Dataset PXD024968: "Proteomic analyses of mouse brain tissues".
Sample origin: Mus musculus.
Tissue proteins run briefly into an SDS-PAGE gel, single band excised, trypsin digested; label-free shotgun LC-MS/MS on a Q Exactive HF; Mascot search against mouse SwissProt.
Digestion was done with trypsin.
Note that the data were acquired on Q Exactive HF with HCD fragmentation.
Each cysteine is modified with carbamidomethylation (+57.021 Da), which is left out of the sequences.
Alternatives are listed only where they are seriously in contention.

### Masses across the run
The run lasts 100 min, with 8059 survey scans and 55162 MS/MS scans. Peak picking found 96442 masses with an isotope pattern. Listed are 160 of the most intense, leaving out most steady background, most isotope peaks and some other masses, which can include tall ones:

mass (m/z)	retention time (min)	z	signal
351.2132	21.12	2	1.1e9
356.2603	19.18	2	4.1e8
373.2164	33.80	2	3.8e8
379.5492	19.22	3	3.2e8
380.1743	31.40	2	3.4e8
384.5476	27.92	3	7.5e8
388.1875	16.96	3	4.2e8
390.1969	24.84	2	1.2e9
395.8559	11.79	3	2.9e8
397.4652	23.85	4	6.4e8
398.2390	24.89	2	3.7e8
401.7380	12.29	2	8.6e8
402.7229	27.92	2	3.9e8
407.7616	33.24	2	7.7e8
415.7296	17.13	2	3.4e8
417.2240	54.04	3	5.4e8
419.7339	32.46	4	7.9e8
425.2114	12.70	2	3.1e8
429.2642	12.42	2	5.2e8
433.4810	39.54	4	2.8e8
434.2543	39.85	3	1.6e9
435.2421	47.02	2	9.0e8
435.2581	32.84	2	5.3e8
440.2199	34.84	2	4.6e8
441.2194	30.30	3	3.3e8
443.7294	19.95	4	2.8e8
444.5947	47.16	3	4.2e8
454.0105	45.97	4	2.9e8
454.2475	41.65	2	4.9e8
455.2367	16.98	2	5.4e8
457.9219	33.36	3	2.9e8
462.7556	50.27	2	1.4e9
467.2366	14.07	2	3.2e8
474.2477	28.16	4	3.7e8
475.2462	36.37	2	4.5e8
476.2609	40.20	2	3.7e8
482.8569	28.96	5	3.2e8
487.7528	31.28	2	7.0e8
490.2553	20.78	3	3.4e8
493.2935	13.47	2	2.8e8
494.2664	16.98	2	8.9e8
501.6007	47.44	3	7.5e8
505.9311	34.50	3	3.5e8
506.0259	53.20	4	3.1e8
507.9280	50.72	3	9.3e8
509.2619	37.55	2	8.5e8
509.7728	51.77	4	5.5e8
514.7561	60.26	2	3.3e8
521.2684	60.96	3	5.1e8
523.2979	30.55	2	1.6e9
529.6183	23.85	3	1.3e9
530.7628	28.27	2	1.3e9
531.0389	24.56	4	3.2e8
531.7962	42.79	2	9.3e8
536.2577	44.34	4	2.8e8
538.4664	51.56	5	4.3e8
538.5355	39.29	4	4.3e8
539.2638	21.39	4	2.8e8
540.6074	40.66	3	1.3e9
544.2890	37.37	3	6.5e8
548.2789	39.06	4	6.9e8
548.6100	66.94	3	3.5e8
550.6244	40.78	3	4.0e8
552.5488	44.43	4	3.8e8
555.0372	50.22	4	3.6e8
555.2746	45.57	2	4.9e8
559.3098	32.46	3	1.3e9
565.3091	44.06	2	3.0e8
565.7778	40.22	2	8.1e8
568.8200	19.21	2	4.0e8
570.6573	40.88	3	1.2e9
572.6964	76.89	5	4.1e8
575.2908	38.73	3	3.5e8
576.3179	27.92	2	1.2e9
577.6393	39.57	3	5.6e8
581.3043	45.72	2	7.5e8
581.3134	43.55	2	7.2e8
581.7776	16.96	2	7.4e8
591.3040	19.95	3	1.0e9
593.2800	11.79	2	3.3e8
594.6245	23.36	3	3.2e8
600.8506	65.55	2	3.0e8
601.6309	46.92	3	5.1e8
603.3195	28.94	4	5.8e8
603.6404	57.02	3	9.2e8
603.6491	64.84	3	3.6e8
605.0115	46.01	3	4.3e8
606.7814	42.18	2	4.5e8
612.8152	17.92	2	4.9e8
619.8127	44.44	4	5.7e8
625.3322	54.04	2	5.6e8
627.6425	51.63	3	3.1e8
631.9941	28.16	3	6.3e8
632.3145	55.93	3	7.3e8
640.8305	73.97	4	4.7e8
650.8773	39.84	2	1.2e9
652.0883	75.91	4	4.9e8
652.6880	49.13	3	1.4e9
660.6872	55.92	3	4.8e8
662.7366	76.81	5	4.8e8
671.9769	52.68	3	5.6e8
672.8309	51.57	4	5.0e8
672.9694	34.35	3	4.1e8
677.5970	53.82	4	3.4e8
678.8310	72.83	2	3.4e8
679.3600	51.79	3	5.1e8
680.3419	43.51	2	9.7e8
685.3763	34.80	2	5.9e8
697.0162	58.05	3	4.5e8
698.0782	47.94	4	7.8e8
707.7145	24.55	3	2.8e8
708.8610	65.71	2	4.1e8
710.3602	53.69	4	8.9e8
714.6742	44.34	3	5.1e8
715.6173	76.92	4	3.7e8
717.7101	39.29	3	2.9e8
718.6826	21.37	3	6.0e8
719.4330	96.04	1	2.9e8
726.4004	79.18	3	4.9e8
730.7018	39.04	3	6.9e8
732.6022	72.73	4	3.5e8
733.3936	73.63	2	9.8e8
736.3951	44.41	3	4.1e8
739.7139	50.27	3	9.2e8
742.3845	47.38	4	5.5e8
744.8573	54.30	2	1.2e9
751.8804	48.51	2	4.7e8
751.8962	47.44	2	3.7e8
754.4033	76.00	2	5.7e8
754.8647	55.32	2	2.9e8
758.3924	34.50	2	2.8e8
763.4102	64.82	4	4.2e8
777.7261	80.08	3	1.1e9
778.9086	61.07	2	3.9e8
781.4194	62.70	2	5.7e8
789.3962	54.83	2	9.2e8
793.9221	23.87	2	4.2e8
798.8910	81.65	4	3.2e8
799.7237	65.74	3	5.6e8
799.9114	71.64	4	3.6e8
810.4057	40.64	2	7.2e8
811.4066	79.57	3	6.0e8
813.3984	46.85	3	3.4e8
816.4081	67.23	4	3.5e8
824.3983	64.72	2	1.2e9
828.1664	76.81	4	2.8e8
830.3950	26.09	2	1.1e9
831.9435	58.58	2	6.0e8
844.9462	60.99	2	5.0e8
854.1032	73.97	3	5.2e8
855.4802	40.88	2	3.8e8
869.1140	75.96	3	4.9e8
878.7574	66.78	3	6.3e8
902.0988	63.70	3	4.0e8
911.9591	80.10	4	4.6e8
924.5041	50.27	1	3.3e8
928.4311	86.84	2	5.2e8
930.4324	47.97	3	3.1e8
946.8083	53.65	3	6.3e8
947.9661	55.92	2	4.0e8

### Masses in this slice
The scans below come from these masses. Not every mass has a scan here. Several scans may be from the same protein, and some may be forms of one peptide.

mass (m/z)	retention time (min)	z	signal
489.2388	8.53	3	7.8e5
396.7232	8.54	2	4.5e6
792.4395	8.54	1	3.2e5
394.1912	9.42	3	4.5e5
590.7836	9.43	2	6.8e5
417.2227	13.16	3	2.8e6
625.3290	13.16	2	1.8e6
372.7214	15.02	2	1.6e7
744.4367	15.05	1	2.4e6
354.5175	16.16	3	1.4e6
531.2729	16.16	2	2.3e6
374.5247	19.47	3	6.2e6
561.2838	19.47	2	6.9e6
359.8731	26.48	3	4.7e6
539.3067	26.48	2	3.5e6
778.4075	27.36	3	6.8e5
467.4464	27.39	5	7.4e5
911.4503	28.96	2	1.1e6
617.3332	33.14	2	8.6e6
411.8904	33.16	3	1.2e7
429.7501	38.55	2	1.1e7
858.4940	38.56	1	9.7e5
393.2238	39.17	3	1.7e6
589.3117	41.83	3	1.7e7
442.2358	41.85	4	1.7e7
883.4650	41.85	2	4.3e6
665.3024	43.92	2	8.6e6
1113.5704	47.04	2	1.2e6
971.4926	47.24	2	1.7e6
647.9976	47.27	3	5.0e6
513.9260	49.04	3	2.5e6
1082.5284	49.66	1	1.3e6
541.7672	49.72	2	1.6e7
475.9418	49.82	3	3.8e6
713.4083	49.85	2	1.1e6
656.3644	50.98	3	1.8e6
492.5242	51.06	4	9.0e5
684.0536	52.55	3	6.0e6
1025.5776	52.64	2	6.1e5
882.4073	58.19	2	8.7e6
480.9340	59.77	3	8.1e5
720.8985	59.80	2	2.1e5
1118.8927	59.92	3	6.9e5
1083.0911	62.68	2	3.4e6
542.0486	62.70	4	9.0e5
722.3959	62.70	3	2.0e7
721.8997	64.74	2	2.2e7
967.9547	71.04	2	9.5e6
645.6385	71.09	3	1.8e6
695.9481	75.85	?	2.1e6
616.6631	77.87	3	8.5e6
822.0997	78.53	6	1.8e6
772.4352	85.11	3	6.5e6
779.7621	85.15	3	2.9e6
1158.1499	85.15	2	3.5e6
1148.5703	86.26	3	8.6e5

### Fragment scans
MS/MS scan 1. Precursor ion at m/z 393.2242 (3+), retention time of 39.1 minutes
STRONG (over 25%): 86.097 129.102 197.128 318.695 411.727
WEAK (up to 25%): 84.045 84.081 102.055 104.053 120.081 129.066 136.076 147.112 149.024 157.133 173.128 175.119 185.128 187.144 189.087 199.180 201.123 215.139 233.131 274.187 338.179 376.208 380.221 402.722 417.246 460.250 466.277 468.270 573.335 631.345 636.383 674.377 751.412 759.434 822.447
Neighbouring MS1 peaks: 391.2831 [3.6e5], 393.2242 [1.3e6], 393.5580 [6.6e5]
What each peak is:
175.119 y1
338.179 y2
466.277 y3
636.383 y5
318.695 y5++
751.412 y6
376.208 y6++
822.447 y7
411.727 y7++
468.270 y8++
402.722 y7-H2O++
102.055 a1
215.139 a2
157.133 int(IA-CO)
185.128 int(IA)
84.045 imm(E-H2O)
84.081 imm(K-NH3)
86.097 imm(L/I)
136.076 imm(Y)
ID: EIIADGLKYR (firm)
Protein: Titin (Ttn, A2ASS6)

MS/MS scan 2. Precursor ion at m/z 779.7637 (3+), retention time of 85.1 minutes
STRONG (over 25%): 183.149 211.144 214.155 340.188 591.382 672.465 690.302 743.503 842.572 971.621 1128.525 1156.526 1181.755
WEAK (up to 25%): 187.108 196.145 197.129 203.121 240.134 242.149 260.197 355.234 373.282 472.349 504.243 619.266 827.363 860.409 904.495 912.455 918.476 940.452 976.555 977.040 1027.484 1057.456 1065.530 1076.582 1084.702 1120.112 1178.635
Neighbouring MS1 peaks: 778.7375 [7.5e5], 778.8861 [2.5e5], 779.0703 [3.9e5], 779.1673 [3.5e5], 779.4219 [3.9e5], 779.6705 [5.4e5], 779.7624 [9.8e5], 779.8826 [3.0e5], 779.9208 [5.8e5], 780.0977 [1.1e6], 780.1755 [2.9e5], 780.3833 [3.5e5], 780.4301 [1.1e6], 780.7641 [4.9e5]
What each peak is: -
ID: unidentified

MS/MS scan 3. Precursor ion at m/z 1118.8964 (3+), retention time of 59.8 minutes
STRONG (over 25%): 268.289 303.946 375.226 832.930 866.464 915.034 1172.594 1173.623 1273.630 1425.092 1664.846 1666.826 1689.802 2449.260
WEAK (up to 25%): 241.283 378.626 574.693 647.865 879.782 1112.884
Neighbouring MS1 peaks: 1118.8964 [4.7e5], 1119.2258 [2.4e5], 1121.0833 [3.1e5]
What each peak is:
375.226 y3
866.464 y7
647.865 y12++
1664.846 y16
832.930 y16++
1172.594 b11
1273.630 b12
1689.802 b15
1112.884 p-NH3+++
ID: VSDVSRDSVNLTWTEPASDGGSKVTNYIVEK at M+1 (tentative)
Protein: Titin (Ttn, A2ASS6), if the peptide is right

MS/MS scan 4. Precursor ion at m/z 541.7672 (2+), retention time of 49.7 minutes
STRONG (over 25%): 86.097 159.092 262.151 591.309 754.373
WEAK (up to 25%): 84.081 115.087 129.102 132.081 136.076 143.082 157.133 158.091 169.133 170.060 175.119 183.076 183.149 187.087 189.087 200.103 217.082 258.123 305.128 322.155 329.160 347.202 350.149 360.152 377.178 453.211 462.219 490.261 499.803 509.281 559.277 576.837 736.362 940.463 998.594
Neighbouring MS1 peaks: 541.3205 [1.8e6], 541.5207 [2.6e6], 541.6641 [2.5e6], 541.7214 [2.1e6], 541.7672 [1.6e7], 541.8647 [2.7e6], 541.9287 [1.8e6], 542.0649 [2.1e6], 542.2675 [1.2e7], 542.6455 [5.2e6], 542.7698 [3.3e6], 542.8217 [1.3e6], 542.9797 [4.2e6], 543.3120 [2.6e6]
What each peak is:
175.119 y1
262.151 y2
377.178 y3
490.261 y4
591.309 y5
754.373 y6
143.082 b2
329.160 b3
158.091 y1-NH3
360.152 y3-NH3
736.362 y6-H2O
462.219 y7-NH3++
115.087 a2
258.123 int(AW)
322.155 int(WY-CO)
350.149 int(WY)
86.097 imm(L/I)
136.076 imm(Y)
159.092 imm(W)
ID: AAWYTIDSR (firm)
Protein: Titin (Ttn, A2ASS6)

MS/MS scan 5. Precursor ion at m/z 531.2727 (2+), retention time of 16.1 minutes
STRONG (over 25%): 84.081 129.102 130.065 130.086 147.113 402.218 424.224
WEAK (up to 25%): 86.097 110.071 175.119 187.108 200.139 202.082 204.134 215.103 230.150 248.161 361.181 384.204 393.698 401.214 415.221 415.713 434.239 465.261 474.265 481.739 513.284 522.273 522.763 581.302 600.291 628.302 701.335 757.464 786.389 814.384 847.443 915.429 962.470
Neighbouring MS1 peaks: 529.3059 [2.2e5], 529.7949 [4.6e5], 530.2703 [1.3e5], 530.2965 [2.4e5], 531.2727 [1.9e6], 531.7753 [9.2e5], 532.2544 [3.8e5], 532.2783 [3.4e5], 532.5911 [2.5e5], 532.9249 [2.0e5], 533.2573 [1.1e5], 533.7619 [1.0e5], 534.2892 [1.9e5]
What each peak is:
147.113 y1
248.161 y2
434.239 y3
847.443 y6
424.224 y6++
962.470 y7
481.739 y7++
215.103 b2
628.302 b5
814.384 b6
915.429 b7
129.102 y1-H2O
130.086 y1-NH3
230.150 y2-H2O
415.221 y6-H2O++
415.713 y6-NH3++
187.108 a2
786.389 a6
522.763 p-NH3++
600.291 int(QREW)
84.081 imm(K-NH3)
ID: VDQREWTK (firm)
Protein: Titin (Ttn, A2ASS6)

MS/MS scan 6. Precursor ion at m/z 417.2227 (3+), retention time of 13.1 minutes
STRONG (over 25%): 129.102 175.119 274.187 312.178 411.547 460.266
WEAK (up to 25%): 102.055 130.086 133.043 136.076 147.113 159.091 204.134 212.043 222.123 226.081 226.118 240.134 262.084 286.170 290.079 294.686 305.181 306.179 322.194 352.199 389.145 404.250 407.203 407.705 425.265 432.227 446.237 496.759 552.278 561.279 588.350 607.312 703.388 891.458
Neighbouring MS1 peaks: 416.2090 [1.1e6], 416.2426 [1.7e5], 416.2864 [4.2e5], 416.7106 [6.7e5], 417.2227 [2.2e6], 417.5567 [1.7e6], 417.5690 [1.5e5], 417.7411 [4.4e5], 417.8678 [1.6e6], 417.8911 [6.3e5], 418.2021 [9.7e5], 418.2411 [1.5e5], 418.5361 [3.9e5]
What each peak is:
175.119 y1
274.187 y2
460.266 y3
294.686 y4++
703.388 y5
352.199 y5++
891.458 y7
446.237 y7++
496.759 y8++
561.279 y9++
222.123 y3-NH3++
286.170 y4-NH3++
552.278 y9-H2O++
240.134 b2-H2O
411.547 p-NH3+++
102.055 imm(E)
159.091 imm(W)
ID: KETSTDKWVR (firm)
Protein: Titin (Ttn, A2ASS6)

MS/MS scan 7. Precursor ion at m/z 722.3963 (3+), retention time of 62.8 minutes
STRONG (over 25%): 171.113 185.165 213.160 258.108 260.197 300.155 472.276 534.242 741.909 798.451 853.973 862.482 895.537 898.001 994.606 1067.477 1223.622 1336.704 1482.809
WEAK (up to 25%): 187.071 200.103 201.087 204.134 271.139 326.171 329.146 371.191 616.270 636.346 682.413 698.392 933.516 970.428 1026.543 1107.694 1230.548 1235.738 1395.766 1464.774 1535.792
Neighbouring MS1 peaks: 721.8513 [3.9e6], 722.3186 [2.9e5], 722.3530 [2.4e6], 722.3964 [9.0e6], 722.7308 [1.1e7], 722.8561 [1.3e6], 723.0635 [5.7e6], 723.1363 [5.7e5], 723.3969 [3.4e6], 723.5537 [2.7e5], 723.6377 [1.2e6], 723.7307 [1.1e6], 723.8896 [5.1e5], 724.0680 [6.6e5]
What each peak is:
260.197 y2
472.276 y4
682.413 y6
895.537 y8
994.606 y9
1107.694 y10
1235.738 y11
1395.766 y12
698.392 y12++
1482.809 y13
741.909 y13++
798.451 y14++
862.482 y15++
898.001 y16++
933.516 y17++
1026.543 y19++
171.113 b2
300.155 b3
371.191 b4
853.973 y15-NH3++
185.165 int(IV-CO)
187.071 int(GE)
200.103 int(AQ)
201.087 int(EA)
213.160 int(IV)
258.108 int(GEA)
271.139 int(AAQ)
326.171 int(LPD)
329.146 int(GEAA)
ID: LGEAAQLSCQIVGRPLPDIK (firm)
Protein: Titin (Ttn, A2ASS6)

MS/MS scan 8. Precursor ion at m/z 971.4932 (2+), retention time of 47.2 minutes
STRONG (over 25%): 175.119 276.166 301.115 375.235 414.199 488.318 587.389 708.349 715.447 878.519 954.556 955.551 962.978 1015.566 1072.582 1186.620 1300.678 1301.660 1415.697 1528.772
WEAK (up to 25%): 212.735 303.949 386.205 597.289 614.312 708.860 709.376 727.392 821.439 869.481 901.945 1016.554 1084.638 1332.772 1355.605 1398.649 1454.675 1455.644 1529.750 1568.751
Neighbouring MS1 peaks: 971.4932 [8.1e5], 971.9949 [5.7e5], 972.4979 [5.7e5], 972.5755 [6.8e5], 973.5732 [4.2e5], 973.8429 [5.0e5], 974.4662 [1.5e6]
What each peak is:
175.119 y1
276.166 y2
375.235 y3
488.318 y4
587.389 y5
715.447 y6
878.519 y7
1015.566 y8
1072.582 y9
1186.620 y10
1300.678 y11
1415.697 y12
708.349 y12++
1528.772 y13
821.439 y14++
301.115 b3
414.199 b4
1355.605 b12
1454.675 b13
1398.649 y12-NH3
386.205 a4
962.978 p-NH3++
ID: GQDLIDNNGHYQVIVTR (firm)
Protein: Titin (Ttn, A2ASS6)

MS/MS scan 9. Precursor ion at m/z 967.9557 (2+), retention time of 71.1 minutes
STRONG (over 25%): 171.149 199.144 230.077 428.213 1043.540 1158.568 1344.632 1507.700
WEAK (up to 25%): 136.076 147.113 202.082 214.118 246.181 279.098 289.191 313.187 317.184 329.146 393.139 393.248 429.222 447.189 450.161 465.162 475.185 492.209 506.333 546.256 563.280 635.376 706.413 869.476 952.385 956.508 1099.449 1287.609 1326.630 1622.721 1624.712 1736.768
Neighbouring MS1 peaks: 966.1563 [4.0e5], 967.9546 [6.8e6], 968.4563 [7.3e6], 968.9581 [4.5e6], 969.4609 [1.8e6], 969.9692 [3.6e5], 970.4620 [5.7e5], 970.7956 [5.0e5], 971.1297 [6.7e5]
What each peak is:
147.113 y1
246.181 y2
393.248 y3
506.333 y4
635.376 y5
706.413 y6
869.476 y7
956.508 y8
1043.540 y9
1158.568 y10
1287.609 y11
1344.632 y12
1507.700 y13
1622.721 y14
1736.768 y15
199.144 b2
313.187 b3
428.213 b4
1326.630 y12-H2O
171.149 a2
202.082 int(ND-CO)
214.118 int(VN)
230.077 int(ND)
279.098 int(DY)
329.146 int(VND)
393.139 int(NDY)
450.161 int(NDYG)
465.162 int(DYGE)
492.209 int(VNDY)
136.076 imm(Y)
ID: VVNDYGEDSSYAELFVK (firm)
Protein: Titin (Ttn, A2ASS6)

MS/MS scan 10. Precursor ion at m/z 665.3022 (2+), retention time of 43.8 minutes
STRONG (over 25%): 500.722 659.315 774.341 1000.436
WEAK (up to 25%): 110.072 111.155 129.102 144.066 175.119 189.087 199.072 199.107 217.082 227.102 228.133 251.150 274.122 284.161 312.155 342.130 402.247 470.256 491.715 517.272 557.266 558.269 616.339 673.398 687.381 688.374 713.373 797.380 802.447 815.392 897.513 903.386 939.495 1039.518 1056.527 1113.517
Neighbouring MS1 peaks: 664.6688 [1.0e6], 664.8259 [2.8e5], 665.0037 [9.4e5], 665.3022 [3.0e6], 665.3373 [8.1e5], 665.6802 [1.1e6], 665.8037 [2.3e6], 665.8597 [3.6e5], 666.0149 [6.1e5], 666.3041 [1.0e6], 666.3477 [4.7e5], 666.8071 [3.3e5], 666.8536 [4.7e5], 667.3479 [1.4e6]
What each peak is:
175.119 y1
558.269 y4
659.315 y5
774.341 y6
903.386 y7
1000.436 y8
500.722 y8++
1113.517 y9
557.266 y9++
217.082 b2
491.715 y8-H2O++
199.072 b2-H2O
312.155 b3-H2O
189.087 a2
199.107 int(PE-CO)
227.102 int(PE)
342.130 int(PED)
ID: DTLPEDTGYYR (firm)
Protein: Titin (Ttn, A2ASS6)

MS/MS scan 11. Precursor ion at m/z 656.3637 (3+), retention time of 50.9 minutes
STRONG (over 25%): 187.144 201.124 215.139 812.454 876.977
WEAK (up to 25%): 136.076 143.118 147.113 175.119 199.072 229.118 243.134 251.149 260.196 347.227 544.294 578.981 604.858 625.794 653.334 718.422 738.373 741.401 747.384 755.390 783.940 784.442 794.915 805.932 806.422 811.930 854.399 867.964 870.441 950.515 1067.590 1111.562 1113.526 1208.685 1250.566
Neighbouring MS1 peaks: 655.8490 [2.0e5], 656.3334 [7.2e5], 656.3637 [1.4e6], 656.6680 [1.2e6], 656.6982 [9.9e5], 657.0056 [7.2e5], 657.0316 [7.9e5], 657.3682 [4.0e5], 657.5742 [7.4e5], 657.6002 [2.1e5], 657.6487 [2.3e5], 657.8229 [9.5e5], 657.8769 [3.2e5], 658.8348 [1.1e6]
What each peak is:
147.113 y1
260.196 y2
347.227 y3
604.858 y11++
718.422 y14++
783.940 y15++
812.454 y16++
876.977 y17++
215.139 b2
867.964 y17-H2O++
187.144 a2
201.124 int(SI)
229.118 int(EV)
243.134 int(LE)
ID: TLEGMGAVHALRGEVVSIK (good)
Protein: Titin (Ttn, A2ASS6)

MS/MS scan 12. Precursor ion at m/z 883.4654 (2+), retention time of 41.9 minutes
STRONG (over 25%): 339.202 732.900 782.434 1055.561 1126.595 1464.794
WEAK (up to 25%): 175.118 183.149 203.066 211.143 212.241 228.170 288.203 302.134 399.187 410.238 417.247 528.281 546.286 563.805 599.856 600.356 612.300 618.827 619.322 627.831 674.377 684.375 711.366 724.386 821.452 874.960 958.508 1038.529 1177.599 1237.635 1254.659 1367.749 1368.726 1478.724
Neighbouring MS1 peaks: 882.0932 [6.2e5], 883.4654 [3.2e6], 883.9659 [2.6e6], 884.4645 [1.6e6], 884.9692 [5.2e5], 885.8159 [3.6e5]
What each peak is:
175.118 y1
288.203 y2
417.247 y3
546.286 y4
674.377 y5
821.452 y6
958.508 y7
1055.561 y8
528.281 y8++
1126.595 y9
563.805 y9++
1254.659 y10
627.831 y10++
1367.749 y11
684.375 y11++
1464.794 y12
732.900 y12++
782.434 y13++
203.066 b2
302.134 b3
399.187 b4
711.366 b7
1478.724 b13
1038.529 y8-NH3
1237.635 y10-NH3
618.827 y10-H2O++
619.322 y10-NH3++
724.386 y12-NH3++
874.960 p-NH3++
183.149 int(PI-CO)
211.143 int(PI)
339.202 int(PIQ)
410.238 int(PIQA)
ID: SDVPIQAPHFKEELR (firm)
Protein: Titin (Ttn, A2ASS6)

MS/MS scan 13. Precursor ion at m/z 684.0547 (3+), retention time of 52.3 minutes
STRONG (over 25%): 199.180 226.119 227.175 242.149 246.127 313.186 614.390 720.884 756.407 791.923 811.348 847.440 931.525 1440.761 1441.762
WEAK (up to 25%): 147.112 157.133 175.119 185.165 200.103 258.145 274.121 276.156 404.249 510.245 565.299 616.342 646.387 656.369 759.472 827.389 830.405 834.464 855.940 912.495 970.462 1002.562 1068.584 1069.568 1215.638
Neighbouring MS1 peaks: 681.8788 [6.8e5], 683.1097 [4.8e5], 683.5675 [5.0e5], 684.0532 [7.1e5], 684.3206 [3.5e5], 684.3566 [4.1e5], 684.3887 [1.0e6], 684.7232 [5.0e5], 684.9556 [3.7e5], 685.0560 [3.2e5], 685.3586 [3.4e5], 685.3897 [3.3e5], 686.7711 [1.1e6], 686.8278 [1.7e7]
What each peak is:
147.112 y1
276.156 y2
404.249 y3
614.390 y5
834.464 y7
931.525 y8
1068.584 y9
1215.638 y10
1440.761 y12
720.884 y12++
756.407 y13++
791.923 y14++
855.940 y15++
912.495 y16++
227.175 b2
258.145 y2-H2O
847.440 y15-NH3++
199.180 a2
200.103 int(QA)
226.119 int(PQ)
242.149 int(LQ)
313.186 int(LQA)
510.245 int(PQFH)
1441.762 y12 isotope
ID: LLLQAAPQFHPGYPLKEK (firm)
Protein: Titin (Ttn, A2ASS6)

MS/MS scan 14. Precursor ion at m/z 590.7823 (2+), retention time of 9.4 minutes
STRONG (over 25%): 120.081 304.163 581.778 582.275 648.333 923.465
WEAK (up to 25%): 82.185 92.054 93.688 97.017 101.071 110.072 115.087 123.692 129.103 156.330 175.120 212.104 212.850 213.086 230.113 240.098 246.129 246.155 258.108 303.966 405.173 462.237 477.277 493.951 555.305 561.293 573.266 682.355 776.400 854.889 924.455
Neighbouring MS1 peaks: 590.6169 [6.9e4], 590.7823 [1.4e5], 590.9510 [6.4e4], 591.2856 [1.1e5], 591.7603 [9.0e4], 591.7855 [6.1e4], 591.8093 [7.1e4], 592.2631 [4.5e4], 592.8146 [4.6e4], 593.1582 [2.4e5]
What each peak is:
175.120 y1
304.163 y2
561.293 y4
648.333 y5
776.400 y6
923.465 y7
462.237 y7++
258.108 b2
405.173 b3
240.098 b2-H2O
101.071 a1
230.113 a2
581.778 p-H2O++
582.275 p-NH3++
120.081 imm(F)
ID: QEFQSKEER (firm)
Protein: Titin (Ttn, A2ASS6)

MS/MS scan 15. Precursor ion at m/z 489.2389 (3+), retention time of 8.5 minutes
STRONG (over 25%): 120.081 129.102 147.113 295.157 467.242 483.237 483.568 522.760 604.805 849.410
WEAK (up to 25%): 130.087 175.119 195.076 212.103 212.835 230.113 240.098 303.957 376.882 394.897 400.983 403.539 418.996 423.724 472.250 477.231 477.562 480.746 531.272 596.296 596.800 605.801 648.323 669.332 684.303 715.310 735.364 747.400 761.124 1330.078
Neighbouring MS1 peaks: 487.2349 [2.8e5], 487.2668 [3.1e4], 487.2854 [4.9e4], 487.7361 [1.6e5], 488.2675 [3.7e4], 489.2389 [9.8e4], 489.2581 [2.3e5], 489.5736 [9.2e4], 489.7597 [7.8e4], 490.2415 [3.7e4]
What each peak is:
175.119 y1
295.157 y4++
423.724 y6++
467.242 y7++
531.272 y8++
604.805 y9++
403.539 y9+++
669.332 y10++
522.760 y8-NH3++
596.296 y9-NH3++
240.098 b2-H2O
230.113 a2
483.237 p-H2O+++
483.568 p-NH3+++
120.081 imm(F)
596.800 y9-NH3++ isotope
ID: QEFQSKEERER (firm)
Protein: Titin (Ttn, A2ASS6)

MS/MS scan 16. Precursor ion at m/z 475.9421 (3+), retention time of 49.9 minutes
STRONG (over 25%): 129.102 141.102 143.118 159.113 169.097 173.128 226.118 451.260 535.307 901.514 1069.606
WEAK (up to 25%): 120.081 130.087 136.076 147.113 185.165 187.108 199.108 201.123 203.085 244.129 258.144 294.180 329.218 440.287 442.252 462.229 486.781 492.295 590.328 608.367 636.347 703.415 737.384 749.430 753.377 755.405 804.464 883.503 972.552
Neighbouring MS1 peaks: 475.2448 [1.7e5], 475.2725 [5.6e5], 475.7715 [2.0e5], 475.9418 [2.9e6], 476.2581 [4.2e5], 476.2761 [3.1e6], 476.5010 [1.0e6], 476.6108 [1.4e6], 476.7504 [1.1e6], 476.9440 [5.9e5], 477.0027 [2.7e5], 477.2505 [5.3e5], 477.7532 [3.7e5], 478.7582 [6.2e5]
What each peak is:
147.113 y1
590.328 y4
703.415 y5
804.464 y6
901.514 y7
451.260 y7++
972.552 y8
486.781 y8++
1069.606 y9
535.307 y9++
187.108 b2
244.129 b3
129.102 y1-H2O
130.087 y1-NH3
258.144 y2-H2O
883.503 y7-H2O
442.252 y7-H2O++
169.097 b2-H2O
226.118 b3-H2O
159.113 a2
199.108 int(PT)
440.287 int(PTLK)
755.405 int(PTLKWE)
ID: VSGIPAPTLKWEK (firm)
Protein: Titin (Ttn, A2ASS6)

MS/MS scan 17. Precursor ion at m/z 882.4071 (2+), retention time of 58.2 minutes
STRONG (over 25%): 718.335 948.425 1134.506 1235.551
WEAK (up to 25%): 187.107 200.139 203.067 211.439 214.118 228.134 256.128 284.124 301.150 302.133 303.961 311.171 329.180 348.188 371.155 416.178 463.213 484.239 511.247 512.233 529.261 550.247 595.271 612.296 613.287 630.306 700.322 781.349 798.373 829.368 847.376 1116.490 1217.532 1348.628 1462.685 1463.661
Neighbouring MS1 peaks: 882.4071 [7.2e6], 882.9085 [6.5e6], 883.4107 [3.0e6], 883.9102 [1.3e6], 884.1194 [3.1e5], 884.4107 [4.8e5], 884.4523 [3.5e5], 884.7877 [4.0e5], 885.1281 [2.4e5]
What each peak is:
348.188 y4
463.213 y5
550.247 y6
718.335 y8
847.376 y9
948.425 y10
1134.506 y11
1235.551 y12
1348.628 y13
1462.685 y14
203.067 b2
302.133 b3
416.178 b4
529.261 b5
630.306 b6
700.322 y8-H2O
829.368 y9-H2O
1116.490 y11-H2O
1217.532 y12-H2O
284.124 b3-H2O
511.247 b5-H2O
512.233 b5-NH3
612.296 b6-H2O
613.287 b6-NH3
798.373 b7-H2O
187.107 int(SV)
200.139 int(NL-CO)
214.118 int(VN)
228.134 int(NL)
256.128 int(PAS)
301.150 int(SVN)
311.171 int(NLT-H2O)
329.180 int(NLT)
371.155 int(PASD)
ID: DSVNLTWTEPASDGGSK (firm)
Protein: Titin (Ttn, A2ASS6)

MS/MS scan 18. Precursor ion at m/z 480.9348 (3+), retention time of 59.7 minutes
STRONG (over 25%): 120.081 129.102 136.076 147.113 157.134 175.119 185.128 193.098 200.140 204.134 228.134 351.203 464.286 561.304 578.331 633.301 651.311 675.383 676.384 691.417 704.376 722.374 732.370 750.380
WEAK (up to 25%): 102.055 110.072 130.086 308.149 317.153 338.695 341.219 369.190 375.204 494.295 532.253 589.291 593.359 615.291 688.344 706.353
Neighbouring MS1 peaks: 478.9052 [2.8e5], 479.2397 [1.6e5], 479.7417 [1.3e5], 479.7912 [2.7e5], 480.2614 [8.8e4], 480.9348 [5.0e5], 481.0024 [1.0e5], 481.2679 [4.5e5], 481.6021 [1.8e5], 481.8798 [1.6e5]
What each peak is:
147.113 y1
204.134 y2
351.203 y3
464.286 y4
578.331 y5
691.417 y6
651.311 b5
750.380 b6
129.102 y1-H2O
130.086 y1-NH3
561.304 y5-NH3
369.190 b3-H2O
532.253 b4-H2O
633.301 b5-H2O
317.153 b5-H2O++
732.370 b6-H2O
102.055 a1
200.140 int(IN-CO)
228.134 int(IN)
341.219 int(INL)
375.204 int(NLF)
120.081 imm(F)
136.076 imm(Y)
ID: ETRYTVINLFGK (firm)
Protein: Titin (Ttn, A2ASS6)

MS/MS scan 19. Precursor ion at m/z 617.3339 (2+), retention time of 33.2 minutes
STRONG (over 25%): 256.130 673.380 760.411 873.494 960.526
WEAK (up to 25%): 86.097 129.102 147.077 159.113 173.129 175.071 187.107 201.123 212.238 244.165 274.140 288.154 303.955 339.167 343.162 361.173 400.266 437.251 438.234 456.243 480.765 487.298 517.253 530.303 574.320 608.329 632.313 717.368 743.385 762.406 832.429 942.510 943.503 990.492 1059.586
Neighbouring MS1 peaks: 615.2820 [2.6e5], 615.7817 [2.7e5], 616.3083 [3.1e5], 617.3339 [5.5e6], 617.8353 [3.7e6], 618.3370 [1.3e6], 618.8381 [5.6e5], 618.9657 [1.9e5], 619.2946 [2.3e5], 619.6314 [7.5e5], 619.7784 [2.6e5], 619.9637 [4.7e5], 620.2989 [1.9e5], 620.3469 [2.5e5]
What each peak is:
244.165 y2
400.266 y3
487.298 y4
673.380 y5
760.411 y6
873.494 y7
437.251 y7++
960.526 y8
480.765 y8++
1059.586 y9
530.303 y9++
175.071 b2
274.140 b3
361.173 b4
990.492 b9
129.102 y1-H2O
743.385 y6-NH3
942.510 y8-H2O
943.503 y8-NH3
256.130 b3-H2O
343.162 b4-H2O
456.243 b5-H2O
147.077 a2
608.329 p-H2O++
159.113 int(SV-CO)
173.129 int(SL-CO)
187.107 int(SV)
201.123 int(SL)
288.154 int(SLS)
517.253 int(SWSR)
86.097 imm(L/I)
ID: SSVSLSWSRPK (firm)
Protein: Titin (Ttn, A2ASS6)

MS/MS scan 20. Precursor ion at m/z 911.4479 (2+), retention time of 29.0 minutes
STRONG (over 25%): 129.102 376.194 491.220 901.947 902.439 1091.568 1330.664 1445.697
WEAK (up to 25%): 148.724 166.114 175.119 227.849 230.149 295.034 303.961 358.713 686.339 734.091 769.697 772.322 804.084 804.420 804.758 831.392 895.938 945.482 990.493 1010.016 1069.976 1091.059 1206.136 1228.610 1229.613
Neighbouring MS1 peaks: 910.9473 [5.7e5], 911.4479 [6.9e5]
What each peak is:
175.119 y1
376.194 y4
491.220 y5
831.392 y8
990.493 b9
1330.664 b12
1445.697 b13
901.947 p-H2O++
902.439 p-NH3++
ID: SSVSLSWSRPKDDGGSR at M+1 (good)
Protein: Titin (Ttn, A2ASS6)

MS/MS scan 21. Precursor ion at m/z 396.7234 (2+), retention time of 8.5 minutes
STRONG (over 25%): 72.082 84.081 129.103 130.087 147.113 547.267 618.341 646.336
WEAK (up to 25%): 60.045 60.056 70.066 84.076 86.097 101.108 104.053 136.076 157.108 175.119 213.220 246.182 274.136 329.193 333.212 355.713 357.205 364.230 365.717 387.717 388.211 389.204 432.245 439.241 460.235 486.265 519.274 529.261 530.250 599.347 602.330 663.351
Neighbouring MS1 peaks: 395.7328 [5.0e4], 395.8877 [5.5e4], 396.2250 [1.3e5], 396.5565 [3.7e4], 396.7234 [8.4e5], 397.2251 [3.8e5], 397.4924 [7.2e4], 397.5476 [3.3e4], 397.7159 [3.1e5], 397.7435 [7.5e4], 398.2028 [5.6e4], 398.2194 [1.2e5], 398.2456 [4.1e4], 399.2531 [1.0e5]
What each peak is:
147.113 y1
246.182 y2
333.212 y3
329.193 b3
460.235 b4
547.267 b5
274.136 b5++
646.336 b6
129.103 y1-H2O
130.087 y1-NH3
529.261 b5-H2O
519.274 a5
618.341 a6
387.717 p-H2O++
388.211 p-NH3++
60.045 imm(S)
72.082 imm(V)
84.081 imm(K-NH3)
101.108 imm(K)
104.053 imm(M)
ID: RTAMSVK (firm)
Protein: Titin (Ttn, A2ASS6)

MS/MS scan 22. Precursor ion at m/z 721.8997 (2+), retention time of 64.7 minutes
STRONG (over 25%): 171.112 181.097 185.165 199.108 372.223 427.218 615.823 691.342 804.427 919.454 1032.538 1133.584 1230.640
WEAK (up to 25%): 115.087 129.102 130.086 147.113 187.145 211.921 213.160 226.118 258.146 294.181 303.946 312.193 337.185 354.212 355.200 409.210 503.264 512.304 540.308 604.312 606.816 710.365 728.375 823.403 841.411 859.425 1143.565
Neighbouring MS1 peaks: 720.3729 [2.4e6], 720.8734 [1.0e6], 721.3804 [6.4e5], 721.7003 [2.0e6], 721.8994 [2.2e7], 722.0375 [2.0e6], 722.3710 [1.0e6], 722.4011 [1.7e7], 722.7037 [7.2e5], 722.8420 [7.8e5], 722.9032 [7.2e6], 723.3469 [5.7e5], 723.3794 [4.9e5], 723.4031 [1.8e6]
What each peak is:
147.113 y1
372.223 y3
503.264 y4
604.312 y5
691.342 y6
804.427 y7
919.454 y8
1032.538 y9
1133.584 y10
1230.640 y11
615.823 y11++
213.160 b2
129.102 y1-H2O
130.086 y1-NH3
258.146 y2-NH3
354.212 y3-H2O
355.200 y3-NH3
606.816 y11-H2O++
185.165 a2
171.112 int(PT-CO)
181.097 int(PT-H2O)
199.108 int(PT)
226.118 int(PQ)
294.181 int(LPT-H2O)
312.193 int(LPT)
427.218 int(PTID)
ID: VLPTIDLSTMPQK (firm)
Protein: Titin (Ttn, A2ASS6)

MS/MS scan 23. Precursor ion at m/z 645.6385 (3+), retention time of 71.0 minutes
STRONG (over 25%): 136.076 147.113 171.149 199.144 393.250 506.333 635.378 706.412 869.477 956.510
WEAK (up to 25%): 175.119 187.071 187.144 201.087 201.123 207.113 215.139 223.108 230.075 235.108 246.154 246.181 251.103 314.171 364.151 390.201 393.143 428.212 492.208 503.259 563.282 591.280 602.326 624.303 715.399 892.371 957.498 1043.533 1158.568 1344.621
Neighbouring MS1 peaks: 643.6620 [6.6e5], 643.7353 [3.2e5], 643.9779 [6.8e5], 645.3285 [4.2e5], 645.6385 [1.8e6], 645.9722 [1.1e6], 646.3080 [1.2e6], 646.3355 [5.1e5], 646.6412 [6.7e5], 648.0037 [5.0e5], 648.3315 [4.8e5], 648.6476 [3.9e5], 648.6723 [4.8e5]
Same neutral mass as scan 9, at another charge and at about the same time. The peaks in common include scan 9's y4, y5, y6, y7, y8, y9, y10 and y12.
What each peak is:
147.113 y1
246.181 y2
393.250 y3
506.333 y4
635.378 y5
706.412 y6
869.477 y7
956.510 y8
1043.533 y9
1158.568 y10
1344.621 y12
199.144 b2
428.212 b4
591.280 b5
892.371 b8
171.149 a2
563.282 a5
187.071 int(GE)
201.087 int(AE)
207.113 int(YA-CO)
223.108 int(SY-CO)
230.075 int(ND)
235.108 int(YA)
251.103 int(SY)
314.171 int(AEL)
364.151 int(YAE)
390.201 int(ELF)
393.143 int(NDY)
492.208 int(VNDY)
136.076 imm(Y)
ID: VVNDYGEDSSYAELFVK (firm)
Protein: Titin (Ttn, A2ASS6)

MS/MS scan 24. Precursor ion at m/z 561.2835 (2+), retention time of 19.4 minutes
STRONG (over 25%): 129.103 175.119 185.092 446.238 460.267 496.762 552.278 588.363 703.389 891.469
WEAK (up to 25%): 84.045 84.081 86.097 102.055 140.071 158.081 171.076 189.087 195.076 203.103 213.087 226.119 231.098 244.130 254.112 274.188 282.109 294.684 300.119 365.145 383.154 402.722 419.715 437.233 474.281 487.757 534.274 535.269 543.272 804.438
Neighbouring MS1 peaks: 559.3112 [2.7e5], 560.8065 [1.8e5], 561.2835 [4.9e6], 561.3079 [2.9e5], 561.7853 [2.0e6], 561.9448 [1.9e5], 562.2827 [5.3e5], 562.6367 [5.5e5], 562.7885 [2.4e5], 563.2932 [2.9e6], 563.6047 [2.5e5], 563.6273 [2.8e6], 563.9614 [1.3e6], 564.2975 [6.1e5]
Relative to scan 6, the neutral mass is about 128.09 Da lighter. The peaks in common include that scan's y1, y2, y3, y4++, y5, y7, y7++ and y8++.
What each peak is:
175.119 y1
274.188 y2
460.267 y3
588.363 y4
294.684 y4++
703.389 y5
804.438 y6
402.722 y6++
891.469 y7
446.238 y7++
496.762 y8++
231.098 b2
437.233 y7-H2O++
487.757 y8-H2O++
213.087 b2-H2O
300.119 b3-H2O
102.055 a1
203.103 a2
552.278 p-H2O++
171.076 int(TS-H2O)
189.087 int(TS)
244.130 int(DK)
84.045 imm(E-H2O)
84.081 imm(K-NH3)
ID: ETSTDKWVR (firm)
Protein: Titin (Ttn, A2ASS6)

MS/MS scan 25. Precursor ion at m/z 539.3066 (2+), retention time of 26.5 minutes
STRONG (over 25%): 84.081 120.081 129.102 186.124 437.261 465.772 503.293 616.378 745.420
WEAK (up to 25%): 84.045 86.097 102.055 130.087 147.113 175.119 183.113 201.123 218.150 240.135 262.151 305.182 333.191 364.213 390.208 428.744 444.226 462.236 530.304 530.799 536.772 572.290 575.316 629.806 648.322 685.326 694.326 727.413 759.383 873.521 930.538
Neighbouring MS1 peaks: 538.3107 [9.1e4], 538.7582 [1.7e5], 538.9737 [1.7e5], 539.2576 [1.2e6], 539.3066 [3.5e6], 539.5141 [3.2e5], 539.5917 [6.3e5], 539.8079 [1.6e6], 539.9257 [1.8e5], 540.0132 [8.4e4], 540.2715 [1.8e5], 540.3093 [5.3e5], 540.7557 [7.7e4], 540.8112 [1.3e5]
What each peak is:
175.119 y1
262.151 y2
390.208 y3
503.293 y4
616.378 y5
745.420 y6
873.521 y7
437.261 y7++
930.538 y8
465.772 y8++
333.191 b3
462.236 b4
575.316 b5
727.413 y6-H2O
428.744 y7-NH3++
444.226 b4-H2O
530.304 p-H2O++
530.799 p-NH3++
186.124 int(GK)
84.045 imm(E-H2O)
84.081 imm(K-NH3)
86.097 imm(L/I)
102.055 imm(E)
120.081 imm(F)
ID: FGKELIQSR (firm)
Protein: Titin (Ttn, A2ASS6)

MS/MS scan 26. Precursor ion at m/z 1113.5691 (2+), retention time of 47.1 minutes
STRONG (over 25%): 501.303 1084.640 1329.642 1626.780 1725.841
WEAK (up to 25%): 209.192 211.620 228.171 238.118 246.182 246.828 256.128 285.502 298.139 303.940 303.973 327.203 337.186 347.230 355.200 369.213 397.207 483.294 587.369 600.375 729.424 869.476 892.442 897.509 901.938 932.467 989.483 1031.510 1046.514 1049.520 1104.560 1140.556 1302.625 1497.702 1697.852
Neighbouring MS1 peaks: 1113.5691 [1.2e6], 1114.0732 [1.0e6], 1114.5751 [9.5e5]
What each peak is:
246.182 y2
347.230 y3
501.303 y5
600.375 y6
729.424 y7
897.509 y9
587.369 b5
932.467 b8
989.483 b9
1046.514 b10
1329.642 b13
1626.780 b16
1725.841 b17
228.171 y2-H2O
483.294 y5-H2O
1031.510 b21-H2O++
1697.852 a17
1104.560 p-H2O++
238.118 int(PGT-H2O)
256.128 int(PGT)
298.139 int(EPA)
355.200 int(VPGT)
397.207 int(PAEV)
ID: FRVLACNAGGPGEPAEVPGTVK (good)
Protein: Titin (Ttn, A2ASS6)

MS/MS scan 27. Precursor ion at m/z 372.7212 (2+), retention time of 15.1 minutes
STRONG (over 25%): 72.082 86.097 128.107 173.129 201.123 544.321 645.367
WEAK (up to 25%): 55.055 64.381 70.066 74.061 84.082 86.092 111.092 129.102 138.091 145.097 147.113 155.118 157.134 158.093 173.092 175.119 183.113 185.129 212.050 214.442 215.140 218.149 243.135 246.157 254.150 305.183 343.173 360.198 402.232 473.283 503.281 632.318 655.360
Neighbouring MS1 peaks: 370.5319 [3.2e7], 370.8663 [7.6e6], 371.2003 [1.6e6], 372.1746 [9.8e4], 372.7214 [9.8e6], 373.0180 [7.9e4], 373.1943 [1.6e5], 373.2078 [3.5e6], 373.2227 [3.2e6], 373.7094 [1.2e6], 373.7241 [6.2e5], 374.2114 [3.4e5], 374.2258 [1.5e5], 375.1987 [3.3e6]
What each peak is:
175.119 y1
246.157 y2
360.198 y3
473.283 y4
544.321 y5
645.367 y6
201.123 b2
158.093 y1-NH3
343.173 y3-NH3
183.113 b2-H2O
254.150 b3-H2O
173.129 a2
145.097 int(TA-CO)
157.134 int(AI-CO)
173.092 int(TA)
185.129 int(AI)
72.082 imm(V)
74.061 imm(T)
86.097 imm(L/I)
ID: VTAINAR (firm)
Protein: Titin (Ttn, A2ASS6)

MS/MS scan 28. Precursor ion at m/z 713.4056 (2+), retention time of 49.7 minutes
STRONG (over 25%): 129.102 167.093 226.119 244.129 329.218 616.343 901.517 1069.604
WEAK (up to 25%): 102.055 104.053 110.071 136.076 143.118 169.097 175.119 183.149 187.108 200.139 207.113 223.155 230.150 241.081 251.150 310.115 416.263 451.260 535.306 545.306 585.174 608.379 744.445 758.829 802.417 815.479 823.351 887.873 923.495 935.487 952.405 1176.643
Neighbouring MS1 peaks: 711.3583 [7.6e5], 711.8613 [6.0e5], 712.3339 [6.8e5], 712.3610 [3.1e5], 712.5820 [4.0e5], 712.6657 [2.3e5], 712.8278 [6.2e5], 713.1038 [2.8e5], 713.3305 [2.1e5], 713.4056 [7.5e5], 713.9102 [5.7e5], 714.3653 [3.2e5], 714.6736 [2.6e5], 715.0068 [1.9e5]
Same neutral mass as scan 16, at another charge and at about the same time. Recurring here: scan 16's b2, b3, y7, y7++, y9 and y9++.
What each peak is:
901.517 y7
451.260 y7++
1069.604 y9
535.306 y9++
187.108 b2
244.129 b3
129.102 y1-H2O
169.097 b2-H2O
226.119 b3-H2O
608.379 int(PAPTLK)
102.055 imm(E)
ID: VSGIPAPTLKWEK (good)
Protein: Titin (Ttn, A2ASS6)

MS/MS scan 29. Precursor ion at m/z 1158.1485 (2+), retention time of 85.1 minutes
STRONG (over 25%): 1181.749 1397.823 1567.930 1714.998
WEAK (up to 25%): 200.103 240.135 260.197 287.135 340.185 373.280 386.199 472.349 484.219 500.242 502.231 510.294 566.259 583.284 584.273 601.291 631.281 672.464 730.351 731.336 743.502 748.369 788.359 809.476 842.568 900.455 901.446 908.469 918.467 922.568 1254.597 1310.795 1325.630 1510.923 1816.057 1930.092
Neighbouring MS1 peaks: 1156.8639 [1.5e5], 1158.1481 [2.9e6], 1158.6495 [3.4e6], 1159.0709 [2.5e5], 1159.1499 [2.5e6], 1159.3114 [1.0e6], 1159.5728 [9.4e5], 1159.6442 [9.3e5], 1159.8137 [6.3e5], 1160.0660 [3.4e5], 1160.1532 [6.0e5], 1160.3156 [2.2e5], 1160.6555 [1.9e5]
What each peak is:
260.197 y2
373.280 y3
472.349 y4
672.464 y6
743.502 y7
842.568 y8
1181.749 y11
1310.795 y12
1397.823 y13
1510.923 y14
1567.930 y15
1714.998 y16
1816.057 y17
1930.092 y18
386.199 b4
500.242 b5
601.291 b6
748.369 b7
918.467 b9
240.135 b3-H2O
583.284 b6-H2O
584.273 b6-NH3
730.351 b7-H2O
731.336 b7-NH3
788.359 b8-NH3
900.455 b9-H2O
901.446 b9-NH3
200.103 int(AQ)
287.135 int(SAQ)
340.185 int(EPL)
510.294 int(PLEVA)
ID: VSAQNTFGISEPLEVASIVIIK (firm)
Protein: Titin (Ttn, A2ASS6)

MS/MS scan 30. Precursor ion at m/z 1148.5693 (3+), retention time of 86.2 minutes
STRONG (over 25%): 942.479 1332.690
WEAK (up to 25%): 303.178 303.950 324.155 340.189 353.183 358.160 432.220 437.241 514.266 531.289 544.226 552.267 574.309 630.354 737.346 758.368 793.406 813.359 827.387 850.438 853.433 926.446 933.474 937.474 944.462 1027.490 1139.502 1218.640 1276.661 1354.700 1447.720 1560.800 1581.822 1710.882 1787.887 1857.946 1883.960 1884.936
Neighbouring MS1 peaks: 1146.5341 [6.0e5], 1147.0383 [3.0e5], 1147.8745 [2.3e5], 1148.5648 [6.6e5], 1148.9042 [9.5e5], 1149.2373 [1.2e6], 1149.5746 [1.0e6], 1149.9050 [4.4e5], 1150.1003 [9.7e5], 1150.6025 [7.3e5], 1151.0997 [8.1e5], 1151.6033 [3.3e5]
What each peak is:
303.178 y2
432.220 y3
531.289 y4
630.354 y5
850.438 y7
937.474 y8
574.309 y10++
1218.640 y11
1332.690 y13
1447.720 y14
1560.800 y15
1883.960 y18
942.479 y18++
358.160 b3
758.368 b7
944.462 b9
514.266 y4-NH3
933.474 y18-H2O++
827.387 b8-H2O
926.446 b9-H2O
1027.490 b10-H2O
324.155 int(EPP)
340.189 int(PEL)
437.241 int(PPEL)
552.267 int(PPELD)
ID: IDEIDATSVTISWEPPELDGGAPLSGYVVEQR (firm)
Protein: Titin (Ttn, A2ASS6)

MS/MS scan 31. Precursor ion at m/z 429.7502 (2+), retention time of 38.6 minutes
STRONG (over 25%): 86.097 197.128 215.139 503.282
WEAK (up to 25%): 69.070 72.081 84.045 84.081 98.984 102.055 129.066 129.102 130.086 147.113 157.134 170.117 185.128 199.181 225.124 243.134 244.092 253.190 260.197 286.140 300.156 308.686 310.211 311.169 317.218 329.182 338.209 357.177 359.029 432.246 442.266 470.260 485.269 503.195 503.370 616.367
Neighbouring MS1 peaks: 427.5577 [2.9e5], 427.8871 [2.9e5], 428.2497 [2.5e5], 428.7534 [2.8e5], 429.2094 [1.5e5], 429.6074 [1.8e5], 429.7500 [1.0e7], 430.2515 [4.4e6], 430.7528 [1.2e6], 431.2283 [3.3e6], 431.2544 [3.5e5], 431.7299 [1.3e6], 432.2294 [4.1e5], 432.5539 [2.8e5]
Against scan 1, this peptide measures about 319.16 Da lighter. Shifted by that mass, divided by the ion's charge: that scan's y3 to 147.113 (y1 here), y5 to 317.218 (y3 here), y6 to 432.246 (y4 here), y7 to 503.282 (y5 here), y8++ to 308.686 (y6++ here).
What each peak is:
147.113 y1
260.197 y2
317.218 y3
432.246 y4
503.282 y5
616.367 y6
308.686 y6++
243.134 b2
129.102 y1-H2O
130.086 y1-NH3
485.269 y5-H2O
225.124 b2-H2O
338.209 b3-H2O
102.055 a1
215.139 a2
157.134 int(IA-CO)
185.128 int(IA)
244.092 int(ADG)
286.140 int(DGL)
300.156 int(IAD)
357.177 int(IADG)
84.045 imm(E-H2O)
84.081 imm(K-NH3)
86.097 imm(L/I)
ID: EIIADGLK (firm)
Protein: Titin (Ttn, A2ASS6)

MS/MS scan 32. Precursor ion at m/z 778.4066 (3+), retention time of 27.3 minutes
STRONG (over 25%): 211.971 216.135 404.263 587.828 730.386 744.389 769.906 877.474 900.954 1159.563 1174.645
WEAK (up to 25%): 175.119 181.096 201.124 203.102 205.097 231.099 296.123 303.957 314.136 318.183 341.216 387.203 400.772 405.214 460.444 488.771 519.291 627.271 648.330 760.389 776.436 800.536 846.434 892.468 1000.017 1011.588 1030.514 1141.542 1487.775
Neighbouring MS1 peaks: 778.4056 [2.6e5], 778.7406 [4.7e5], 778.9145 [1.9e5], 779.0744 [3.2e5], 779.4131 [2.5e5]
What each peak is:
175.119 y1
404.263 y3
519.291 y4
648.330 y5
776.436 y6
877.474 y7
488.771 y8++
1174.645 y10
587.828 y10++
1487.775 y13
744.389 y13++
900.954 y16++
205.097 b2
318.183 b3
405.214 b4
846.434 b8
1030.514 b10
1159.563 b11
1000.017 y18-NH3++
387.203 b4-H2O
1141.542 b11-H2O
201.124 int(LS)
216.135 int(SK)
296.123 int(PSE-H2O)
314.136 int(PSE)
ID: FGLSKPSEPSEPTVTKEDKTR (firm)
Protein: Titin (Ttn, A2ASS6)

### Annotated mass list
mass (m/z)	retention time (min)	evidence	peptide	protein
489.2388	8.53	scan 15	QEFQSKEERER	Ttn
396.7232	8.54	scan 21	RTAMSVK	Ttn
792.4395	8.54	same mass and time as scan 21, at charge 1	RTAMSVK	Ttn
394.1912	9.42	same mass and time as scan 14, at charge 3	QEFQSKEER	Ttn
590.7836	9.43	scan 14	QEFQSKEER	Ttn
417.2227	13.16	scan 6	KETSTDKWVR	Ttn
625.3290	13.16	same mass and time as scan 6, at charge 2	KETSTDKWVR	Ttn
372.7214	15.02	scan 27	VTAINAR	Ttn
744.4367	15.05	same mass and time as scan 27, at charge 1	VTAINAR	Ttn
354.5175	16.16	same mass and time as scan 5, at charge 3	VDQREWTK	Ttn
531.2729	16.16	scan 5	VDQREWTK	Ttn
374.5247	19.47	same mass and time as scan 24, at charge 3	ETSTDKWVR	Ttn
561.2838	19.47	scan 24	ETSTDKWVR	Ttn
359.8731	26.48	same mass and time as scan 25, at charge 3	FGKELIQSR	Ttn
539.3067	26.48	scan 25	FGKELIQSR	Ttn
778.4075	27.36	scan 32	FGLSKPSEPSEPTVTKEDKTR	Ttn
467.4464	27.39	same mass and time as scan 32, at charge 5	FGLSKPSEPSEPTVTKEDKTR	Ttn
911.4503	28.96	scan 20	SSVSLSWSRPKDDGGSR at M+1	Ttn
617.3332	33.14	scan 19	SSVSLSWSRPK	Ttn
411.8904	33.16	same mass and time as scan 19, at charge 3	SSVSLSWSRPK	Ttn
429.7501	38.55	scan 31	EIIADGLK	Ttn
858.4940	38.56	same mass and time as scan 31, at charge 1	EIIADGLK	Ttn
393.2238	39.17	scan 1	EIIADGLKYR	Ttn
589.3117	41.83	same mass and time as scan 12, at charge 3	SDVPIQAPHFKEELR	Ttn
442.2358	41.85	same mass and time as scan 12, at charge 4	SDVPIQAPHFKEELR	Ttn
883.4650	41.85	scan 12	SDVPIQAPHFKEELR	Ttn
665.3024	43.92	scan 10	DTLPEDTGYYR	Ttn
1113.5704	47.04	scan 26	FRVLACNAGGPGEPAEVPGTVK	Ttn
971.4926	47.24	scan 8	GQDLIDNNGHYQVIVTR	Ttn
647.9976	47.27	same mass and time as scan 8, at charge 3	GQDLIDNNGHYQVIVTR	Ttn
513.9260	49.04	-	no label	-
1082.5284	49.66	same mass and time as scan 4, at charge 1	AAWYTIDSR	Ttn
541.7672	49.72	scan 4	AAWYTIDSR	Ttn
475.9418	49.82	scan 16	VSGIPAPTLKWEK	Ttn
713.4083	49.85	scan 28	VSGIPAPTLKWEK	Ttn
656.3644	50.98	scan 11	TLEGMGAVHALRGEVVSIK	Ttn
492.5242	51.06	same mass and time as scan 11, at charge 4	TLEGMGAVHALRGEVVSIK	Ttn
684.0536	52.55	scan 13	LLLQAAPQFHPGYPLKEK	Ttn
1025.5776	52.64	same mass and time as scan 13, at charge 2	LLLQAAPQFHPGYPLKEK	Ttn
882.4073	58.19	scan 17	DSVNLTWTEPASDGGSK	Ttn
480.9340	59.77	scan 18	ETRYTVINLFGK	Ttn
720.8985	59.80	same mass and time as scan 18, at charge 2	ETRYTVINLFGK	Ttn
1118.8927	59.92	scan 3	VSDVSRDSVNLTWTEPASDGGSKVTNYIVEK at M+1 (uncertain)	Ttn, if the peptide is right
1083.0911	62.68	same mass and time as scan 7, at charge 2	LGEAAQLSCQIVGRPLPDIK	Ttn
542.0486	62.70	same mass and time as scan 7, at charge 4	LGEAAQLSCQIVGRPLPDIK	Ttn
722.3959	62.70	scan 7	LGEAAQLSCQIVGRPLPDIK	Ttn
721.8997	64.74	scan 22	VLPTIDLSTMPQK	Ttn
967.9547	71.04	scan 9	VVNDYGEDSSYAELFVK	Ttn
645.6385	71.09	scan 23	VVNDYGEDSSYAELFVK	Ttn
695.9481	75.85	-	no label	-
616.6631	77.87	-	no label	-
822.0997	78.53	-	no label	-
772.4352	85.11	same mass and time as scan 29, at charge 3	VSAQNTFGISEPLEVASIVIIK	Ttn
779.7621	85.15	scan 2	no label	-
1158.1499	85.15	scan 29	VSAQNTFGISEPLEVASIVIIK	Ttn
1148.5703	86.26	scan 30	IDEIDATSVTISWEPPELDGGAPLSGYVVEQR	Ttn

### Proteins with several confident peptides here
- Scans 1, 4, 5, 6, 7, 8, 9, 10, 11, 12, 13, 14, 15, 16, 17, 18, 19, 20, 21, 22, 23, 24, 25, 26, 27, 28, 29, 30, 31 and 32: 28 peptides of Titin (Ttn, A2ASS6). These scans cover residues 31523-31535, 31630-31661, 31795-31801, 31863-31870, 31894-31915, 32062-32070, 32133-32149, 32158-32167, 32307-32313, 32335-32354, 32358-32366, 32409-32426, 32587-32608, 32710-32724, 32756-32765, 32819-32837, 32853-32869, 32925-32941, 32965-32976, 32989-33009, 33432-33448, 33606-33618, 33645-33655 and 33681-33691 of its 35213 residues. Scan 3 may belong here too.